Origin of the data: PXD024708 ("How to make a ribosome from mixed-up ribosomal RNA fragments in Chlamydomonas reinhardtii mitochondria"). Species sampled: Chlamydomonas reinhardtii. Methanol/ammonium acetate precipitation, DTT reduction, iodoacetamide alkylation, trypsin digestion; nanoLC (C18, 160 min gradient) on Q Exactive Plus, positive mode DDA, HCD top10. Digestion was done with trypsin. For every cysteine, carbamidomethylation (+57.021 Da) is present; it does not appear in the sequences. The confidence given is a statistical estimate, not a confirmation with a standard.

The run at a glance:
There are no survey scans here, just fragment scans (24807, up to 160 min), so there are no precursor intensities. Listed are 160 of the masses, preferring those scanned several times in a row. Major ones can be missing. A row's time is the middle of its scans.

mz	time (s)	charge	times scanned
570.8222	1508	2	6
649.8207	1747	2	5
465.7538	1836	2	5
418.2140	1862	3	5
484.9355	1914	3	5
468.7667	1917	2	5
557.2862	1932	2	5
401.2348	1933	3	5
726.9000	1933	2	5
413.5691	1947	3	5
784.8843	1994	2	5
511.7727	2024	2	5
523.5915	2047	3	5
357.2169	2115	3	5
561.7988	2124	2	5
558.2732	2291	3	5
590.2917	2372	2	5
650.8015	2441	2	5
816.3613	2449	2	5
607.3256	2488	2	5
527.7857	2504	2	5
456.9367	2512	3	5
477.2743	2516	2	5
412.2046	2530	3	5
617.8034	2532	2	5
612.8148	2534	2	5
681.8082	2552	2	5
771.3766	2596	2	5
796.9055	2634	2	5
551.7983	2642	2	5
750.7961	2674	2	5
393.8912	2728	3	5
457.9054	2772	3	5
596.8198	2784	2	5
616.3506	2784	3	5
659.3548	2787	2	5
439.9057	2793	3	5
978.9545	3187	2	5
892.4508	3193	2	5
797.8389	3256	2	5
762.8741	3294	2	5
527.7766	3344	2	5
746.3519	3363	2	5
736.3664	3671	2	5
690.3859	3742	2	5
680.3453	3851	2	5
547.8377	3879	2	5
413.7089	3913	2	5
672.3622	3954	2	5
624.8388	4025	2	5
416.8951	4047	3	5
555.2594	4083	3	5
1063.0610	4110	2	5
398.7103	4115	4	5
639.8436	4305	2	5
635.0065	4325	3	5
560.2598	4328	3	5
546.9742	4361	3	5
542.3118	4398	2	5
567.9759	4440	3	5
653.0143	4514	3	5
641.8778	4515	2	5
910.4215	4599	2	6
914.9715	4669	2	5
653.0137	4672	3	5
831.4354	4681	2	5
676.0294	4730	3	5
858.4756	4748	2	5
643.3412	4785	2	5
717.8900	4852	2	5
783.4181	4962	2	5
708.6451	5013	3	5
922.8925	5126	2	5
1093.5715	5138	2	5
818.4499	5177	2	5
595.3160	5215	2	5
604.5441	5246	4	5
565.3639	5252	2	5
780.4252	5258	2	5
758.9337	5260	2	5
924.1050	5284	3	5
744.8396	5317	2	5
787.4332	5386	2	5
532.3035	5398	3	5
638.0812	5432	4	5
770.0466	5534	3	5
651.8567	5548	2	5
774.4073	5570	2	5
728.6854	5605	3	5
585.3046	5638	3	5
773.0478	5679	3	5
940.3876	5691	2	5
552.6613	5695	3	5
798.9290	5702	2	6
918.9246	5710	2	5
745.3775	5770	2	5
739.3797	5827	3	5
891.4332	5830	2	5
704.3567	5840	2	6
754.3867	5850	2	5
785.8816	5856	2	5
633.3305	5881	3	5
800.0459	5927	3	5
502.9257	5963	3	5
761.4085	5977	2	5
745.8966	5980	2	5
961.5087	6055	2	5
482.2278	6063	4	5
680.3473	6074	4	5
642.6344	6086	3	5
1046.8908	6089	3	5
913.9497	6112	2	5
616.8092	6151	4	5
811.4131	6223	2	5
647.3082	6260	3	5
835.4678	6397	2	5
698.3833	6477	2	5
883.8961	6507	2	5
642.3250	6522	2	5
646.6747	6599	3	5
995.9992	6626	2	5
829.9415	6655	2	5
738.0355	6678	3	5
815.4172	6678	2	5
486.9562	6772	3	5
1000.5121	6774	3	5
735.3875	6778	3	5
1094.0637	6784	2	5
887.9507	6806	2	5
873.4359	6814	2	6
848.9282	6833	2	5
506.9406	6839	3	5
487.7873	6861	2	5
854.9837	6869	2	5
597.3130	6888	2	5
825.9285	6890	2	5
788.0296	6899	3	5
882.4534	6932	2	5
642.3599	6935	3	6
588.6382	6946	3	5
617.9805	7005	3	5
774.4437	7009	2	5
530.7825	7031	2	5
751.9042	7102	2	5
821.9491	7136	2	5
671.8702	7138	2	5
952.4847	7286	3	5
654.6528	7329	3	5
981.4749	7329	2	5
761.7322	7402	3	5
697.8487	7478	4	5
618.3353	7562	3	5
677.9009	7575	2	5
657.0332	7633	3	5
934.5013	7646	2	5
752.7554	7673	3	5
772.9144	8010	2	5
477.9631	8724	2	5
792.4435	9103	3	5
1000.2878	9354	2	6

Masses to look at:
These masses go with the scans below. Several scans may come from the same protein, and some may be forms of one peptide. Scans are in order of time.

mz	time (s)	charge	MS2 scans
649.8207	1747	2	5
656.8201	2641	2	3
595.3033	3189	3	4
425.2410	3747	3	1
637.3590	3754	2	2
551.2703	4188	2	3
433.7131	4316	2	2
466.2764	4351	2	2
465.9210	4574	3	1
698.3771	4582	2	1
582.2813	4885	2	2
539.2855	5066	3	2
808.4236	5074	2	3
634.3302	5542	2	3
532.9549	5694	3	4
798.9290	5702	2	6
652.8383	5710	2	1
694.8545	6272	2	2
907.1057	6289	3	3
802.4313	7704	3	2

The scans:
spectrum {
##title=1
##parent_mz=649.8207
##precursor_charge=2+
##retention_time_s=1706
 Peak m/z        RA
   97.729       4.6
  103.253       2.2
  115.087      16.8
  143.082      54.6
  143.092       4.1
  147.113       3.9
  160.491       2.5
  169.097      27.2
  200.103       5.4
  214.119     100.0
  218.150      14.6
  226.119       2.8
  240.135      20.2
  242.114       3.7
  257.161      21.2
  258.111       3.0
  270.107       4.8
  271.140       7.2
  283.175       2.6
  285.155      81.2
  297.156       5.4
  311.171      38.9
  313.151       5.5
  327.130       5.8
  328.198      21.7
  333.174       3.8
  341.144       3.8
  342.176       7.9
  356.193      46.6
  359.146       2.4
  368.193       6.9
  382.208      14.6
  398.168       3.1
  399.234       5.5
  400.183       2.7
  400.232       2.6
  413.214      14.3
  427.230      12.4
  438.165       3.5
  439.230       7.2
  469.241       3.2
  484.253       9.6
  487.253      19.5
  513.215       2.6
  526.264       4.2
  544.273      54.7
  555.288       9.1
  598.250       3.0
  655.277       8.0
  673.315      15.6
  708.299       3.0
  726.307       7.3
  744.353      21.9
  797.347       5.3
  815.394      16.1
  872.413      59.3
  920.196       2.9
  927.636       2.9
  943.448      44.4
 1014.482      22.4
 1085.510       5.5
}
What each peak is:
a(2) 115.087
b(2) 143.082
y(1) 147.113
int AAG 200.103
b(3) 214.119
y(2) 218.150
a(4) 257.161
int PGD 270.107
int AAAG 271.140
b(4) 285.155
int GPGD 327.130
a(5) 328.198
y(3) 333.174
int EGPG 341.144
b(5) 356.193
a(6) 399.234
b(6) 427.230
y(5)-H2O 469.241
b(7) 484.253
y(5) 487.253
y(6)-H2O 526.264
y(6) 544.273
b(8) 555.288
y(7) 673.315
y(8) 744.353
y(9) 815.394
y(10) 872.413
y(11) 943.448
y(12) 1014.482
Interpretation: AAAAAAGAAEGPGDAK - 0.99
Protein: Mitochondrial ribosomal protein S17 (CHLRE_07g337800v5, A0A2K3DKB4)

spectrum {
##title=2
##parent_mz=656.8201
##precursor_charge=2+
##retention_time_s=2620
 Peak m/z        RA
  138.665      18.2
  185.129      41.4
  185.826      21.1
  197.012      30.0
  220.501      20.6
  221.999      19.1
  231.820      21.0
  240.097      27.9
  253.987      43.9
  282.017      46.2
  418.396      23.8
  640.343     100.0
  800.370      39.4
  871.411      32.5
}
What each peak is:
b(2) 185.129
y(6) 640.343
y(7) 800.370
y(8) 871.411
Interpretation: IAEQACPPEAAR - 0.90
Protein: Dynamin-related GTPase (CHLRE_17g724150v5, A0A2K3CQI1)

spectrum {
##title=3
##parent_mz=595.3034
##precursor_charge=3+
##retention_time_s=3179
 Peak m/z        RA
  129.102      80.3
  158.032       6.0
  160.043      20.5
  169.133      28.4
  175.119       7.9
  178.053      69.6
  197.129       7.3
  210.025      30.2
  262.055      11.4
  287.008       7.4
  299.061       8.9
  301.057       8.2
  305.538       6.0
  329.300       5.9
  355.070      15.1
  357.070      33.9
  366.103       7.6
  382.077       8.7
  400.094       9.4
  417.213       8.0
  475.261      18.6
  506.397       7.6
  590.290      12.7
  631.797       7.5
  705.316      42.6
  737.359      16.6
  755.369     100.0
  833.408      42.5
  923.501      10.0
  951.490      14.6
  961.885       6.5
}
What each peak is:
y(1) 175.119
y(7)^2 417.213
y(4) 475.261
y(5) 590.290
y(6) 705.316
b(7)-H2O 737.359
b(7) 755.369
y(7) 833.408
a(9) 923.501
b(9) 951.490
Interpretation: EGLRPSDPVKDDSVNR - 0.90
Protein: Small ribosomal subunit protein uS15c (CHLRE_17g731250v5, A0A2K3CQY8)

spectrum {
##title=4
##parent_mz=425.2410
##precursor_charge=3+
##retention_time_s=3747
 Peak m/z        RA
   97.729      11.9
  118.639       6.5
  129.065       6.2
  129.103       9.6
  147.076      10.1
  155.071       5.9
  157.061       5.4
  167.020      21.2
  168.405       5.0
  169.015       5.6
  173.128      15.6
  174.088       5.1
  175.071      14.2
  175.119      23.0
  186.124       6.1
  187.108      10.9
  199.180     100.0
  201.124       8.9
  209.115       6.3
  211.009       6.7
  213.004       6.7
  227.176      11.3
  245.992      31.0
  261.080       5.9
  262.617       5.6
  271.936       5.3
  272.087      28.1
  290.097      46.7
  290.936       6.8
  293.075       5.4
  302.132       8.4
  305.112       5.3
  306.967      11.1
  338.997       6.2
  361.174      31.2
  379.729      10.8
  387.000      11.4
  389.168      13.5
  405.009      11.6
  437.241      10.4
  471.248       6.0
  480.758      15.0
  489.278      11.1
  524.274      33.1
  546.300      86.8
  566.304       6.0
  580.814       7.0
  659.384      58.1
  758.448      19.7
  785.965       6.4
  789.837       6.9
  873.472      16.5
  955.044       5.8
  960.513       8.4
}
What each peak is:
int SS-CO 147.076
int SS-H2O 157.061
int LS-CO 173.128
int SS 175.071
y(1) 175.119
int GK 186.124
a(2) 199.180
int LS 201.124
b(2) 227.176
int SSD-H2O 272.087
int SSD 290.097
int SDV 302.132
y(7)^2 379.729
int SSDV 389.168
y(8)^2 437.241
y(9)^2 480.758
y(4) 489.278
y(10)^2 524.274
y(5) 546.300
y(11)^2 580.814
y(6) 659.384
y(7) 758.448
y(8) 873.472
y(9) 960.513
Interpretation: LLSSDVLGKGER - 0.99
Protein: Small ribosomal subunit protein uS15c (CHLRE_17g731250v5, A0A2K3CQY8)

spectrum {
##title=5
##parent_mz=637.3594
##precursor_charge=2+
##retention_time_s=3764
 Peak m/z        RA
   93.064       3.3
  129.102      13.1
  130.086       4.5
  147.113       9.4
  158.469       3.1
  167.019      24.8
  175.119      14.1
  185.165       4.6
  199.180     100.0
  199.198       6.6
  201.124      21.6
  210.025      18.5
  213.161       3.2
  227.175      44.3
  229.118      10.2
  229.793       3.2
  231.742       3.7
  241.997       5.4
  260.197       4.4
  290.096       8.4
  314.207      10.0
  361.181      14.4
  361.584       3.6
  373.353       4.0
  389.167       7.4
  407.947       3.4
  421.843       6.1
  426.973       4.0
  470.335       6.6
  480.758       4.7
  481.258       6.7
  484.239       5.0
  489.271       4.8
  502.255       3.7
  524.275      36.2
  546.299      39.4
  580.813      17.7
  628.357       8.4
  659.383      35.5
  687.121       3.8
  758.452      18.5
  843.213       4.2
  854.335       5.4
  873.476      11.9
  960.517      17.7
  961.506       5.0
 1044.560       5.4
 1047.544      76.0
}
The same neutral mass as scan 4, in a different charge state and at about the same time. Recurring here: scan 4's y(5), y(6), y(7), y(8), y(9), y(9)^2, y(10)^2 and y(11)^2.
What each peak is:
y(1) 175.119
int VL-CO 185.165
a(2) 199.180
int LS 201.124
int VL 213.161
b(2) 227.175
int SSD 290.096
b(3) 314.207
y(3) 361.181
int SSDV 389.167
y(9)^2 480.758
y(10)^2 524.275
y(5) 546.299
y(11)^2 580.813
prec-H2O^2 628.357
y(6) 659.383
y(7) 758.452
y(8) 873.476
y(9) 960.517
y(10) 1047.544
Interpretation: LLSSDVLGKGER - 0.99
Protein: Small ribosomal subunit protein uS15c (CHLRE_17g731250v5, A0A2K3CQY8)

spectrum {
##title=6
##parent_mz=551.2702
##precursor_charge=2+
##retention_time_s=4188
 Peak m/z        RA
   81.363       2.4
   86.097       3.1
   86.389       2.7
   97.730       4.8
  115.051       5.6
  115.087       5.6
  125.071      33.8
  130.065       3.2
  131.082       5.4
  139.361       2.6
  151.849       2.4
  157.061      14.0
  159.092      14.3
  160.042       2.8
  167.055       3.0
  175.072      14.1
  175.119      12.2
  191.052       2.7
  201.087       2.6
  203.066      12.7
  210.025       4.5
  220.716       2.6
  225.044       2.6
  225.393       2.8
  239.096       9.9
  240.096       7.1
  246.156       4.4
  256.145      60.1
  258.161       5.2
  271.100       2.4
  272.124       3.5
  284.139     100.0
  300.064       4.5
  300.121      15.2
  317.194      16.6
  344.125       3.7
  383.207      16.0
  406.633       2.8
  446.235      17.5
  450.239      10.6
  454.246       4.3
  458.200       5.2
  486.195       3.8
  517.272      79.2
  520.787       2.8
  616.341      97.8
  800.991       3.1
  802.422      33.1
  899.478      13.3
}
What each peak is:
immonium W 159.092
a(2) 175.072
y(1) 175.119
int AE 201.087
b(2) 203.066
y(2) 246.156
int PW-CO 256.145
a(3) 272.124
int PW 284.139
b(3) 300.121
y(3) 317.194
int PWV 383.207
y(4) 446.235
y(8)^2 450.239
int PWVA 454.246
a(4) 458.200
b(4) 486.195
y(5) 517.272
y(6) 616.341
y(7) 802.422
y(8) 899.478
Interpretation: SDPWVAEAAR - 0.99
Protein: Mitochondrial ribosomal protein S17 (CHLRE_07g337800v5, A0A2K3DKB4)

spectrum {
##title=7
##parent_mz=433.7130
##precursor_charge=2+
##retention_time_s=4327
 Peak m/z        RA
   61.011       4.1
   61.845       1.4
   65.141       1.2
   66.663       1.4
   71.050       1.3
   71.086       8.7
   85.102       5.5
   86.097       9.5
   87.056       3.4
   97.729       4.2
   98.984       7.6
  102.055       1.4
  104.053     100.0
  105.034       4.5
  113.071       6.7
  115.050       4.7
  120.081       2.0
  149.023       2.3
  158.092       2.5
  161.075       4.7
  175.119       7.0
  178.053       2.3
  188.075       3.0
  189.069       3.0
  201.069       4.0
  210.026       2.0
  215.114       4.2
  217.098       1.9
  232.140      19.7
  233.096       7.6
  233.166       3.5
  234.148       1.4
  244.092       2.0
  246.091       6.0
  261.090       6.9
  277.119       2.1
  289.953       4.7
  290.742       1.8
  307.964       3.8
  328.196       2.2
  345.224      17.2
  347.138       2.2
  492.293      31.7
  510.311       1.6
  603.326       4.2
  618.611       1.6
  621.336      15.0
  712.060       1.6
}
What each peak is:
immonium L/I 86.097
a(2) 87.056
immonium E 102.055
immonium M 104.053
b(2) 115.050
immonium F 120.081
y(1)-NH3 158.092
int GM-CO 161.075
y(1) 175.119
int GM 189.069
y(2)-NH3 215.114
y(2) 232.140
int ME-CO 233.096
b(3) 246.091
int ME 261.090
int EF 277.119
y(3)-NH3 328.196
y(3) 345.224
y(4) 492.293
y(5)-H2O 603.326
y(5) 621.336
Interpretation: GGMEFIGR - 0.99
Protein: Mitochondrial ribosomal protein S17 (CHLRE_07g337800v5, A0A2K3DKB4)

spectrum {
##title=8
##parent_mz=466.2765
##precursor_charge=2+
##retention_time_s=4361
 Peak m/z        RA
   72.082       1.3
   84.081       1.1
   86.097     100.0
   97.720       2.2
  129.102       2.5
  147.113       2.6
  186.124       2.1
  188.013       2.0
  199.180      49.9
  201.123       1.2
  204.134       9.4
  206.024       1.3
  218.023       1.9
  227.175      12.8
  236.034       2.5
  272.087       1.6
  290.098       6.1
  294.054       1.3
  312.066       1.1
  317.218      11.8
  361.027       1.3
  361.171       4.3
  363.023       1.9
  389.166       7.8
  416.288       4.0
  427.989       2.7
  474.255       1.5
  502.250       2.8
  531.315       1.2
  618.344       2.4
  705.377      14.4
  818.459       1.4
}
Compared with scan 4, the neutral mass is about 342.16 Da lighter. The peaks in common include that scan's b(2). Shifted by that mass: that scan's y(4) to 147.113 (y(1) here), y(5) to 204.134 (y(2) here), y(6) to 317.218 (y(3) here), y(7) to 416.288 (y(4) here), y(8) to 531.315 (y(5) here).
What each peak is:
immonium V 72.082
immonium K-NH3 84.081
immonium L/I 86.097
y(1)-H2O 129.102
y(1) 147.113
y(2)-H2O 186.124
a(2) 199.180
int LS 201.123
y(2) 204.134
b(2) 227.175
int SSD-H2O 272.087
int SSD 290.098
y(3) 317.218
int SSDV 389.166
y(4) 416.288
y(5) 531.315
y(6) 618.344
y(7) 705.377
y(8) 818.459
Interpretation: LLSSDVLGK - 0.99
Protein: Small ribosomal subunit protein uS15c (CHLRE_17g731250v5, A0A2K3CQY8)

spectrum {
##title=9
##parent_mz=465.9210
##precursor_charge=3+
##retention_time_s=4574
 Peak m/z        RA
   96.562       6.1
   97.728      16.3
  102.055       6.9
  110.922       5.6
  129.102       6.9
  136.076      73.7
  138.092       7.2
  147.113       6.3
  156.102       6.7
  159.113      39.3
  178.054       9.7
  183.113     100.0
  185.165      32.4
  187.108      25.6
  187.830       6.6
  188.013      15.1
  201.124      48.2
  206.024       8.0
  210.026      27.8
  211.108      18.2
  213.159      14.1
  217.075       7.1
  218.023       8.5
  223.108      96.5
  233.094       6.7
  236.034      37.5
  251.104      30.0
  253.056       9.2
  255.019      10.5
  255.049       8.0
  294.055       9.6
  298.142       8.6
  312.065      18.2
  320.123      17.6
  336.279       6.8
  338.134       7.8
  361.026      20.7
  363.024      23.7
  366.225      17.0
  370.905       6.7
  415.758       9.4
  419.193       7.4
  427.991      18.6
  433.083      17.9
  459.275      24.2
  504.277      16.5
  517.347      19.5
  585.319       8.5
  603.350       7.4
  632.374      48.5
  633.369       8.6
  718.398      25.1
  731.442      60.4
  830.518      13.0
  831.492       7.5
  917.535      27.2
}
What each peak is:
a(1) 102.055
y(1)-H2O 129.102
immonium Y 136.076
y(1) 147.113
a(2) 201.124
b(2)-H2O 211.108
b(3)-H2O 298.142
int SYS-H2O 320.123
int SYS 338.134
y(6)^2 366.225
y(7)^2 415.758
y(8)^2 459.275
y(4) 517.347
y(5) 632.374
y(6) 731.442
y(7) 830.518
y(8) 917.535
Interpretation: EVSYSVVDTLRK - 0.99
Protein: Mitochondrial ribosomal protein S17 (CHLRE_07g337800v5, A0A2K3DKB4)

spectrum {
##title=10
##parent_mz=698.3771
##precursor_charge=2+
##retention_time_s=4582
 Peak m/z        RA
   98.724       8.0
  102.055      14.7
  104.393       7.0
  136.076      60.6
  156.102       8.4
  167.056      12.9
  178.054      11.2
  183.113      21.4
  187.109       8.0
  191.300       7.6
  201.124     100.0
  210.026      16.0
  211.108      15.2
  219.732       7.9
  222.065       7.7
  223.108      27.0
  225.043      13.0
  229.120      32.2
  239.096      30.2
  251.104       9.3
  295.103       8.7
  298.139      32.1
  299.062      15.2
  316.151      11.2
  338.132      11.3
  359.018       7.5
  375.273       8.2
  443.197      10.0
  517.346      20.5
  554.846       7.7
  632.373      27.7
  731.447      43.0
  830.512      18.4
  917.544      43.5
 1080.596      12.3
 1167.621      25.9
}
The same neutral mass as scan 9, at another charge and at about the same time. Recurring here: that scan's y(4), y(5), y(6), y(7) and y(8).
What each peak is:
a(1) 102.055
immonium Y 136.076
int VS 187.109
a(2) 201.124
b(2)-H2O 211.108
int SY-CO 223.108
b(2) 229.120
int SY 251.104
b(3)-H2O 298.139
b(3) 316.151
y(4) 517.346
y(5) 632.373
y(6) 731.447
y(7) 830.512
y(8) 917.544
y(9) 1080.596
y(10) 1167.621
Interpretation: EVSYSVVDTLRK - 0.99
Protein: Mitochondrial ribosomal protein S17 (CHLRE_07g337800v5, A0A2K3DKB4)

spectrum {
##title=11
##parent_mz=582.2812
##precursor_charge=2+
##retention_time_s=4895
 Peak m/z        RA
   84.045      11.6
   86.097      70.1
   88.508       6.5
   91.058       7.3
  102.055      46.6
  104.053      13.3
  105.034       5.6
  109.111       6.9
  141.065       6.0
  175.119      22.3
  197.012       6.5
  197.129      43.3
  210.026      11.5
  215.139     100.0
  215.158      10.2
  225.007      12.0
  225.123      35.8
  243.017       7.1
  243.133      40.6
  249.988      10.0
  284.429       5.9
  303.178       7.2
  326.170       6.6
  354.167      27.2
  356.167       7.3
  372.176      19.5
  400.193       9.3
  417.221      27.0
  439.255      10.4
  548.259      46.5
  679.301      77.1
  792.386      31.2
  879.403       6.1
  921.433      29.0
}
What each peak is:
immonium E-H2O 84.045
immonium L/I 86.097
a(1) 102.055
immonium M 104.053
y(1) 175.119
a(2) 215.139
b(2)-H2O 225.123
b(2) 243.133
y(2) 303.178
b(3)-H2O 354.167
b(3) 372.176
y(3)-NH3 400.193
y(3) 417.221
y(4) 548.259
y(5) 679.301
y(6) 792.386
y(7) 921.433
Interpretation: ELEIMMNQR - 0.99
Protein: Small ribosomal subunit protein uS15c (CHLRE_17g731250v5, A0A2K3CQY8)

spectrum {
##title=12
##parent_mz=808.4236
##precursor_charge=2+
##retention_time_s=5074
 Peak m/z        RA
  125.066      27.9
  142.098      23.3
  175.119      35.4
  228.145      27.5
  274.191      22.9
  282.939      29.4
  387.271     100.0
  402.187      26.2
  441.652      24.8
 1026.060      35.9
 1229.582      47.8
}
What each peak is:
y(1) 175.119
b(2) 228.145
y(2) 274.191
y(3) 387.271
b(12) 1229.582
Interpretation: ARDESQASVIGDIVR - 0.90
Protein: Mitochondrial ribosomal protein S17 (CHLRE_07g337800v5, A0A2K3DKB4)

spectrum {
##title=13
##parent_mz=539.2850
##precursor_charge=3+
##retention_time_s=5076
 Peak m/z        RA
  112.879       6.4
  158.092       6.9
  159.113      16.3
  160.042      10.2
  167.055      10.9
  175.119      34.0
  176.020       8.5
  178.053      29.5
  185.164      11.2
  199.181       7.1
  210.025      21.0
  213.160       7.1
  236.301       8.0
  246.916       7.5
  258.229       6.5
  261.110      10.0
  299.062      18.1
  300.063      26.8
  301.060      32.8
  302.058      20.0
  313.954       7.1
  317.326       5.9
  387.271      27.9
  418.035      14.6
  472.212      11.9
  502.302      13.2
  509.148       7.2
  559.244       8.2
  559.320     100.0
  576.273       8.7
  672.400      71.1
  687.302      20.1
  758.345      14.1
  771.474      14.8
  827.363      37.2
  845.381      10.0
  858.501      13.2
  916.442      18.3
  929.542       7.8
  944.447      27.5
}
What each peak is:
y(1)-NH3 158.092
y(1) 175.119
int VI-CO 185.164
int VI 213.160
y(3) 387.271
b(4) 472.212
y(4) 502.302
b(5) 559.244
y(5) 559.320
y(6) 672.400
b(6) 687.302
b(7) 758.345
y(7) 771.474
b(8)-H2O 827.363
b(8) 845.381
y(8) 858.501
a(9) 916.442
y(9) 929.542
b(9) 944.447
Interpretation: ARDESQASVIGDIVR - 0.99
Protein: Mitochondrial ribosomal protein S17 (CHLRE_07g337800v5, A0A2K3DKB4)

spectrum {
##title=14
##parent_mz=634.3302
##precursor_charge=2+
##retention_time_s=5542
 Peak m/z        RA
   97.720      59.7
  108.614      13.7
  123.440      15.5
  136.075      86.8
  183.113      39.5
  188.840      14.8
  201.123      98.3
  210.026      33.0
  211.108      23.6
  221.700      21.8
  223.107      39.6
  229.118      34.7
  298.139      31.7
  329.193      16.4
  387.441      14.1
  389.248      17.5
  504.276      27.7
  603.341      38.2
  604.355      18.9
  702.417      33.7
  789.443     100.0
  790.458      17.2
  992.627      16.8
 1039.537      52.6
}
Against scan 10, this peptide measures about 128.09 Da lighter. Recurring here: that scan's b(2). Moved by the same mass: that scan's y(4) to 389.248 (y(3) here), y(5) to 504.276 (y(4) here), y(6) to 603.341 (y(5) here), y(7) to 702.417 (y(6) here), y(8) to 789.443 (y(7) here).
What each peak is:
immonium Y 136.075
a(2) 201.123
b(2)-H2O 211.108
b(2) 229.118
b(3)-H2O 298.139
y(3) 389.248
y(4) 504.276
y(5) 603.341
y(6) 702.417
y(7) 789.443
y(9) 1039.537
Interpretation: EVSYSVVDTLR - 0.99
Protein: Mitochondrial ribosomal protein S17 (CHLRE_07g337800v5, A0A2K3DKB4)

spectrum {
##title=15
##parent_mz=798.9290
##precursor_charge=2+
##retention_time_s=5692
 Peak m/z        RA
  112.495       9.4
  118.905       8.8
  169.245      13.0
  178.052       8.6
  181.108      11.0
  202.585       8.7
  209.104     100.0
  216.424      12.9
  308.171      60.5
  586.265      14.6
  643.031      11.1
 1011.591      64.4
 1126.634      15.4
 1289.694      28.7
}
What each peak is:
a(2) 181.108
b(2) 209.104
b(3) 308.171
b(5) 586.265
y(11) 1011.591
y(12) 1126.634
y(13) 1289.694
Interpretation: AHVYDPAAAAALVATR - 0.90
Protein: Mitochondrial ribosomal protein S17 (CHLRE_07g337800v5, A0A2K3DKB4)

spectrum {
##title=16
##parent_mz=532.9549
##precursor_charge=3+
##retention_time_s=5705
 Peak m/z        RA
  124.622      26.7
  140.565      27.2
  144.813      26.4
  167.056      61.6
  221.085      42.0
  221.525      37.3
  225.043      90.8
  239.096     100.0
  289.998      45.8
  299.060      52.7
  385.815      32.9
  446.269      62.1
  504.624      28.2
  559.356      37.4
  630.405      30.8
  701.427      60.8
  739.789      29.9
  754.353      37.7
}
What each peak is:
y(4) 446.269
y(5) 559.356
y(6) 630.405
y(7) 701.427
b(7) 754.353
Interpretation: AHVYDPAAAAALVATR - 0.90
Protein: Mitochondrial ribosomal protein S17 (CHLRE_07g337800v5, A0A2K3DKB4)

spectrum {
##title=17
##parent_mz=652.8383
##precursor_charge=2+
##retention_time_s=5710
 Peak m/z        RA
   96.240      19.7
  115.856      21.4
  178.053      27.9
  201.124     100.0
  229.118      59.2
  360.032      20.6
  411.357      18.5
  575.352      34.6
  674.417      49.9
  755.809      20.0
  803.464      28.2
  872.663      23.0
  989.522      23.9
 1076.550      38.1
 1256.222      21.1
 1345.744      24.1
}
What each peak is:
a(2) 201.124
b(2) 229.118
y(5) 575.352
y(6) 674.417
y(7) 803.464
y(9) 989.522
y(10) 1076.550
Interpretation: DLSDAEVSTVIR - 0.90
Protein: Dynamin-related GTPase (CHLRE_17g724150v5, A0A2K3CQI1)

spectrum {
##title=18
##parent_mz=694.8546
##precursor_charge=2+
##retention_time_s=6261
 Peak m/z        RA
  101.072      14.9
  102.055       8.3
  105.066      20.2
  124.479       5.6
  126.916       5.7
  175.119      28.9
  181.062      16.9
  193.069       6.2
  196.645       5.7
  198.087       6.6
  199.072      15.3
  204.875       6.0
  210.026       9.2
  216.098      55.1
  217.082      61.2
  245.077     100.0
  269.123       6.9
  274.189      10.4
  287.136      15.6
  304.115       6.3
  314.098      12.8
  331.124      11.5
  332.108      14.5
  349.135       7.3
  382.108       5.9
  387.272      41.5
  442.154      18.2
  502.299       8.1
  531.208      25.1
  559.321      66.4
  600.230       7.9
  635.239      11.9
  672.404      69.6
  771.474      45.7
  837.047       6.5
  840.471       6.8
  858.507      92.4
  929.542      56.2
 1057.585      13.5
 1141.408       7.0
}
Relative to scan 12, the neutral mass is about 227.14 Da lighter. Recurring here: scan 12's y(1), y(2) and y(3).
What each peak is:
immonium Q 101.072
immonium E 102.055
y(1) 175.119
int SQ-H2O 198.087
int SQ 216.098
a(2) 217.082
b(2) 245.077
int SQA-H2O 269.123
y(2) 274.189
int SQA 287.136
a(3) 304.115
b(3)-H2O 314.098
b(3) 332.108
y(3) 387.272
b(4)-H2O 442.154
y(4) 502.299
b(5) 531.208
y(5) 559.321
b(6)-H2O 600.230
y(6) 672.404
y(7) 771.474
y(8) 858.507
y(9) 929.542
Interpretation: DESQASVIGDIVR - 0.99
Protein: Mitochondrial ribosomal protein S17 (CHLRE_07g337800v5, A0A2K3DKB4)

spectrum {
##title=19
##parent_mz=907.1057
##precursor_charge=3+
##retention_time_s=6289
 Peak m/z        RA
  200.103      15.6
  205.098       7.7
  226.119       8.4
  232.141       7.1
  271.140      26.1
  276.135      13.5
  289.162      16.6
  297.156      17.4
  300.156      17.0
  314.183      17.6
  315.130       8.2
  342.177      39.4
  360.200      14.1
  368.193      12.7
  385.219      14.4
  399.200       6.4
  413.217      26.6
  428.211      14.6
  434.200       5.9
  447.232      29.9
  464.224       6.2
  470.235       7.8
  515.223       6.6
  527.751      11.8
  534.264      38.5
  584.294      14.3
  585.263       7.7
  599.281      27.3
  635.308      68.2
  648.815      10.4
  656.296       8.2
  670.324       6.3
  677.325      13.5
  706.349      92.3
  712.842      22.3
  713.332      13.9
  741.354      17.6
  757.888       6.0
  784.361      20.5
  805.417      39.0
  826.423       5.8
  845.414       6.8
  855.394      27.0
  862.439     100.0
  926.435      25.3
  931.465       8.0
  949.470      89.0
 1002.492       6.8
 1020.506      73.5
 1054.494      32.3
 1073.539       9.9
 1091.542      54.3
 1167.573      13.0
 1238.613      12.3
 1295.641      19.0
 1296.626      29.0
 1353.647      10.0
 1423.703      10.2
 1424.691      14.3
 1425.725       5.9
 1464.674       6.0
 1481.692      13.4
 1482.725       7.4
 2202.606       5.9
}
What each peak is:
b(3) 200.103
int GF 205.098
y(2) 232.141
b(4) 271.140
int AGF 276.135
y(3) 289.162
int LEG 300.156
a(5) 314.183
int EGQ 315.130
b(5) 342.177
y(4) 360.200
a(6) 385.219
int QAAQ 399.200
b(6) 413.217
int QLEG 428.211
y(5) 447.232
b(7) 470.235
y(6) 534.264
b(8) 599.281
y(7) 635.308
b(9) 656.296
y(8) 706.349
b(10) 784.361
y(9) 805.417
y(10)-NH3 845.414
b(11) 855.394
y(10) 862.439
b(12) 926.435
y(11)-H2O 931.465
y(11) 949.470
y(12)-H2O 1002.492
y(12) 1020.506
b(13) 1054.494
y(13)-H2O 1073.539
y(13) 1091.542
b(14) 1167.573
y(14) 1238.613
y(15) 1295.641
b(15) 1296.626
b(16) 1353.647
y(17) 1423.703
b(17) 1424.691
b(18)-NH3 1464.674
b(18) 1481.692
Interpretation: AGAAAAGEGQAAQLEGAGFAASGVATSSAGGR - 0.99
Protein: Mitochondrial ribosomal protein S17 (CHLRE_07g337800v5, A0A2K3DKB4)

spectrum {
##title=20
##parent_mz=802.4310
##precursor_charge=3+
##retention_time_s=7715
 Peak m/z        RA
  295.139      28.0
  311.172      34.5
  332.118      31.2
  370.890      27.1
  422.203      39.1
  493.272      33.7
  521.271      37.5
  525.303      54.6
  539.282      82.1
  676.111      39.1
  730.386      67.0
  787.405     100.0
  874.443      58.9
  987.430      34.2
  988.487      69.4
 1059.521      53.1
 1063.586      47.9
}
What each peak is:
int VGPG 311.172
b(5)-H2O 422.203
b(6)-H2O 521.271
int PLSGAV 525.303
b(6) 539.282
y(8) 730.386
y(9) 787.405
y(10) 874.443
y(11) 988.487
y(12) 1059.521
b(12) 1063.586
Interpretation: EVGPGVPLSGAVLAVANSGPGGTGSVR - 0.90
Protein: Mitochondrial ribosomal protein S17 (CHLRE_07g337800v5, A0A2K3DKB4)

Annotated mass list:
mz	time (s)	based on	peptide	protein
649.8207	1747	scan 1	AAAAAAGAAEGPGDAK	Mitochondrial ribosomal protein S17 (A0A2K3DKB4)
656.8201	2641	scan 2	IAEQACPPEAAR	Dynamin-related GTPase (A0A2K3CQI1)
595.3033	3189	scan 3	EGLRPSDPVKDDSVNR	Small ribosomal subunit protein uS15c (A0A2K3CQY8)
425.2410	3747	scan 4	LLSSDVLGKGER	Small ribosomal subunit protein uS15c (A0A2K3CQY8)
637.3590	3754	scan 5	LLSSDVLGKGER	Small ribosomal subunit protein uS15c (A0A2K3CQY8)
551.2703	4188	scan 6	SDPWVAEAAR	Mitochondrial ribosomal protein S17 (A0A2K3DKB4)
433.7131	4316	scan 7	GGMEFIGR	Mitochondrial ribosomal protein S17 (A0A2K3DKB4)
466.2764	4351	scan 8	LLSSDVLGK	Small ribosomal subunit protein uS15c (A0A2K3CQY8)
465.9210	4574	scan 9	EVSYSVVDTLRK	Mitochondrial ribosomal protein S17 (A0A2K3DKB4)
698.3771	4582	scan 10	EVSYSVVDTLRK	Mitochondrial ribosomal protein S17 (A0A2K3DKB4)
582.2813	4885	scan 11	ELEIMMNQR	Small ribosomal subunit protein uS15c (A0A2K3CQY8)
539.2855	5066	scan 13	ARDESQASVIGDIVR	Mitochondrial ribosomal protein S17 (A0A2K3DKB4)
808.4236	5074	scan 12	ARDESQASVIGDIVR	Mitochondrial ribosomal protein S17 (A0A2K3DKB4)
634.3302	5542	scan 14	EVSYSVVDTLR	Mitochondrial ribosomal protein S17 (A0A2K3DKB4)
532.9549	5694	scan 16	AHVYDPAAAAALVATR	Mitochondrial ribosomal protein S17 (A0A2K3DKB4)
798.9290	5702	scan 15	AHVYDPAAAAALVATR	Mitochondrial ribosomal protein S17 (A0A2K3DKB4)
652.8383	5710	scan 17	DLSDAEVSTVIR	Dynamin-related GTPase (A0A2K3CQI1)
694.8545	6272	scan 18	DESQASVIGDIVR	Mitochondrial ribosomal protein S17 (A0A2K3DKB4)
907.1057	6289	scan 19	AGAAAAGEGQAAQLEGAGFAASGVATSSAGGR	Mitochondrial ribosomal protein S17 (A0A2K3DKB4)
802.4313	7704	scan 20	EVGPGVPLSGAVLAVANSGPGGTGSVR	Mitochondrial ribosomal protein S17 (A0A2K3DKB4)

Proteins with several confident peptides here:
- Scans 1, 6, 7, 9, 10, 12, 13, 14, 15, 16, 18, 19 and 20: 10 peptides of Mitochondrial ribosomal protein S17 (CHLRE_07g337800v5, A0A2K3DKB4). These scans cover residues 2-9, 44-58, 68-95, 110-151, 170-196 and 199-214 of its 220 residues.
- Scans 2 and 17: 2 peptides of Dynamin-related GTPase (CHLRE_17g724150v5, A0A2K3CQI1). These scans cover residues 397-408 and 453-464 of its 904 residues.
- Scans 3, 4, 5, 8 and 11: 4 peptides of Small ribosomal subunit protein uS15c (CHLRE_17g731250v5, A0A2K3CQY8). These scans cover residues 115-126, 178-186 and 225-240 of its 300 residues.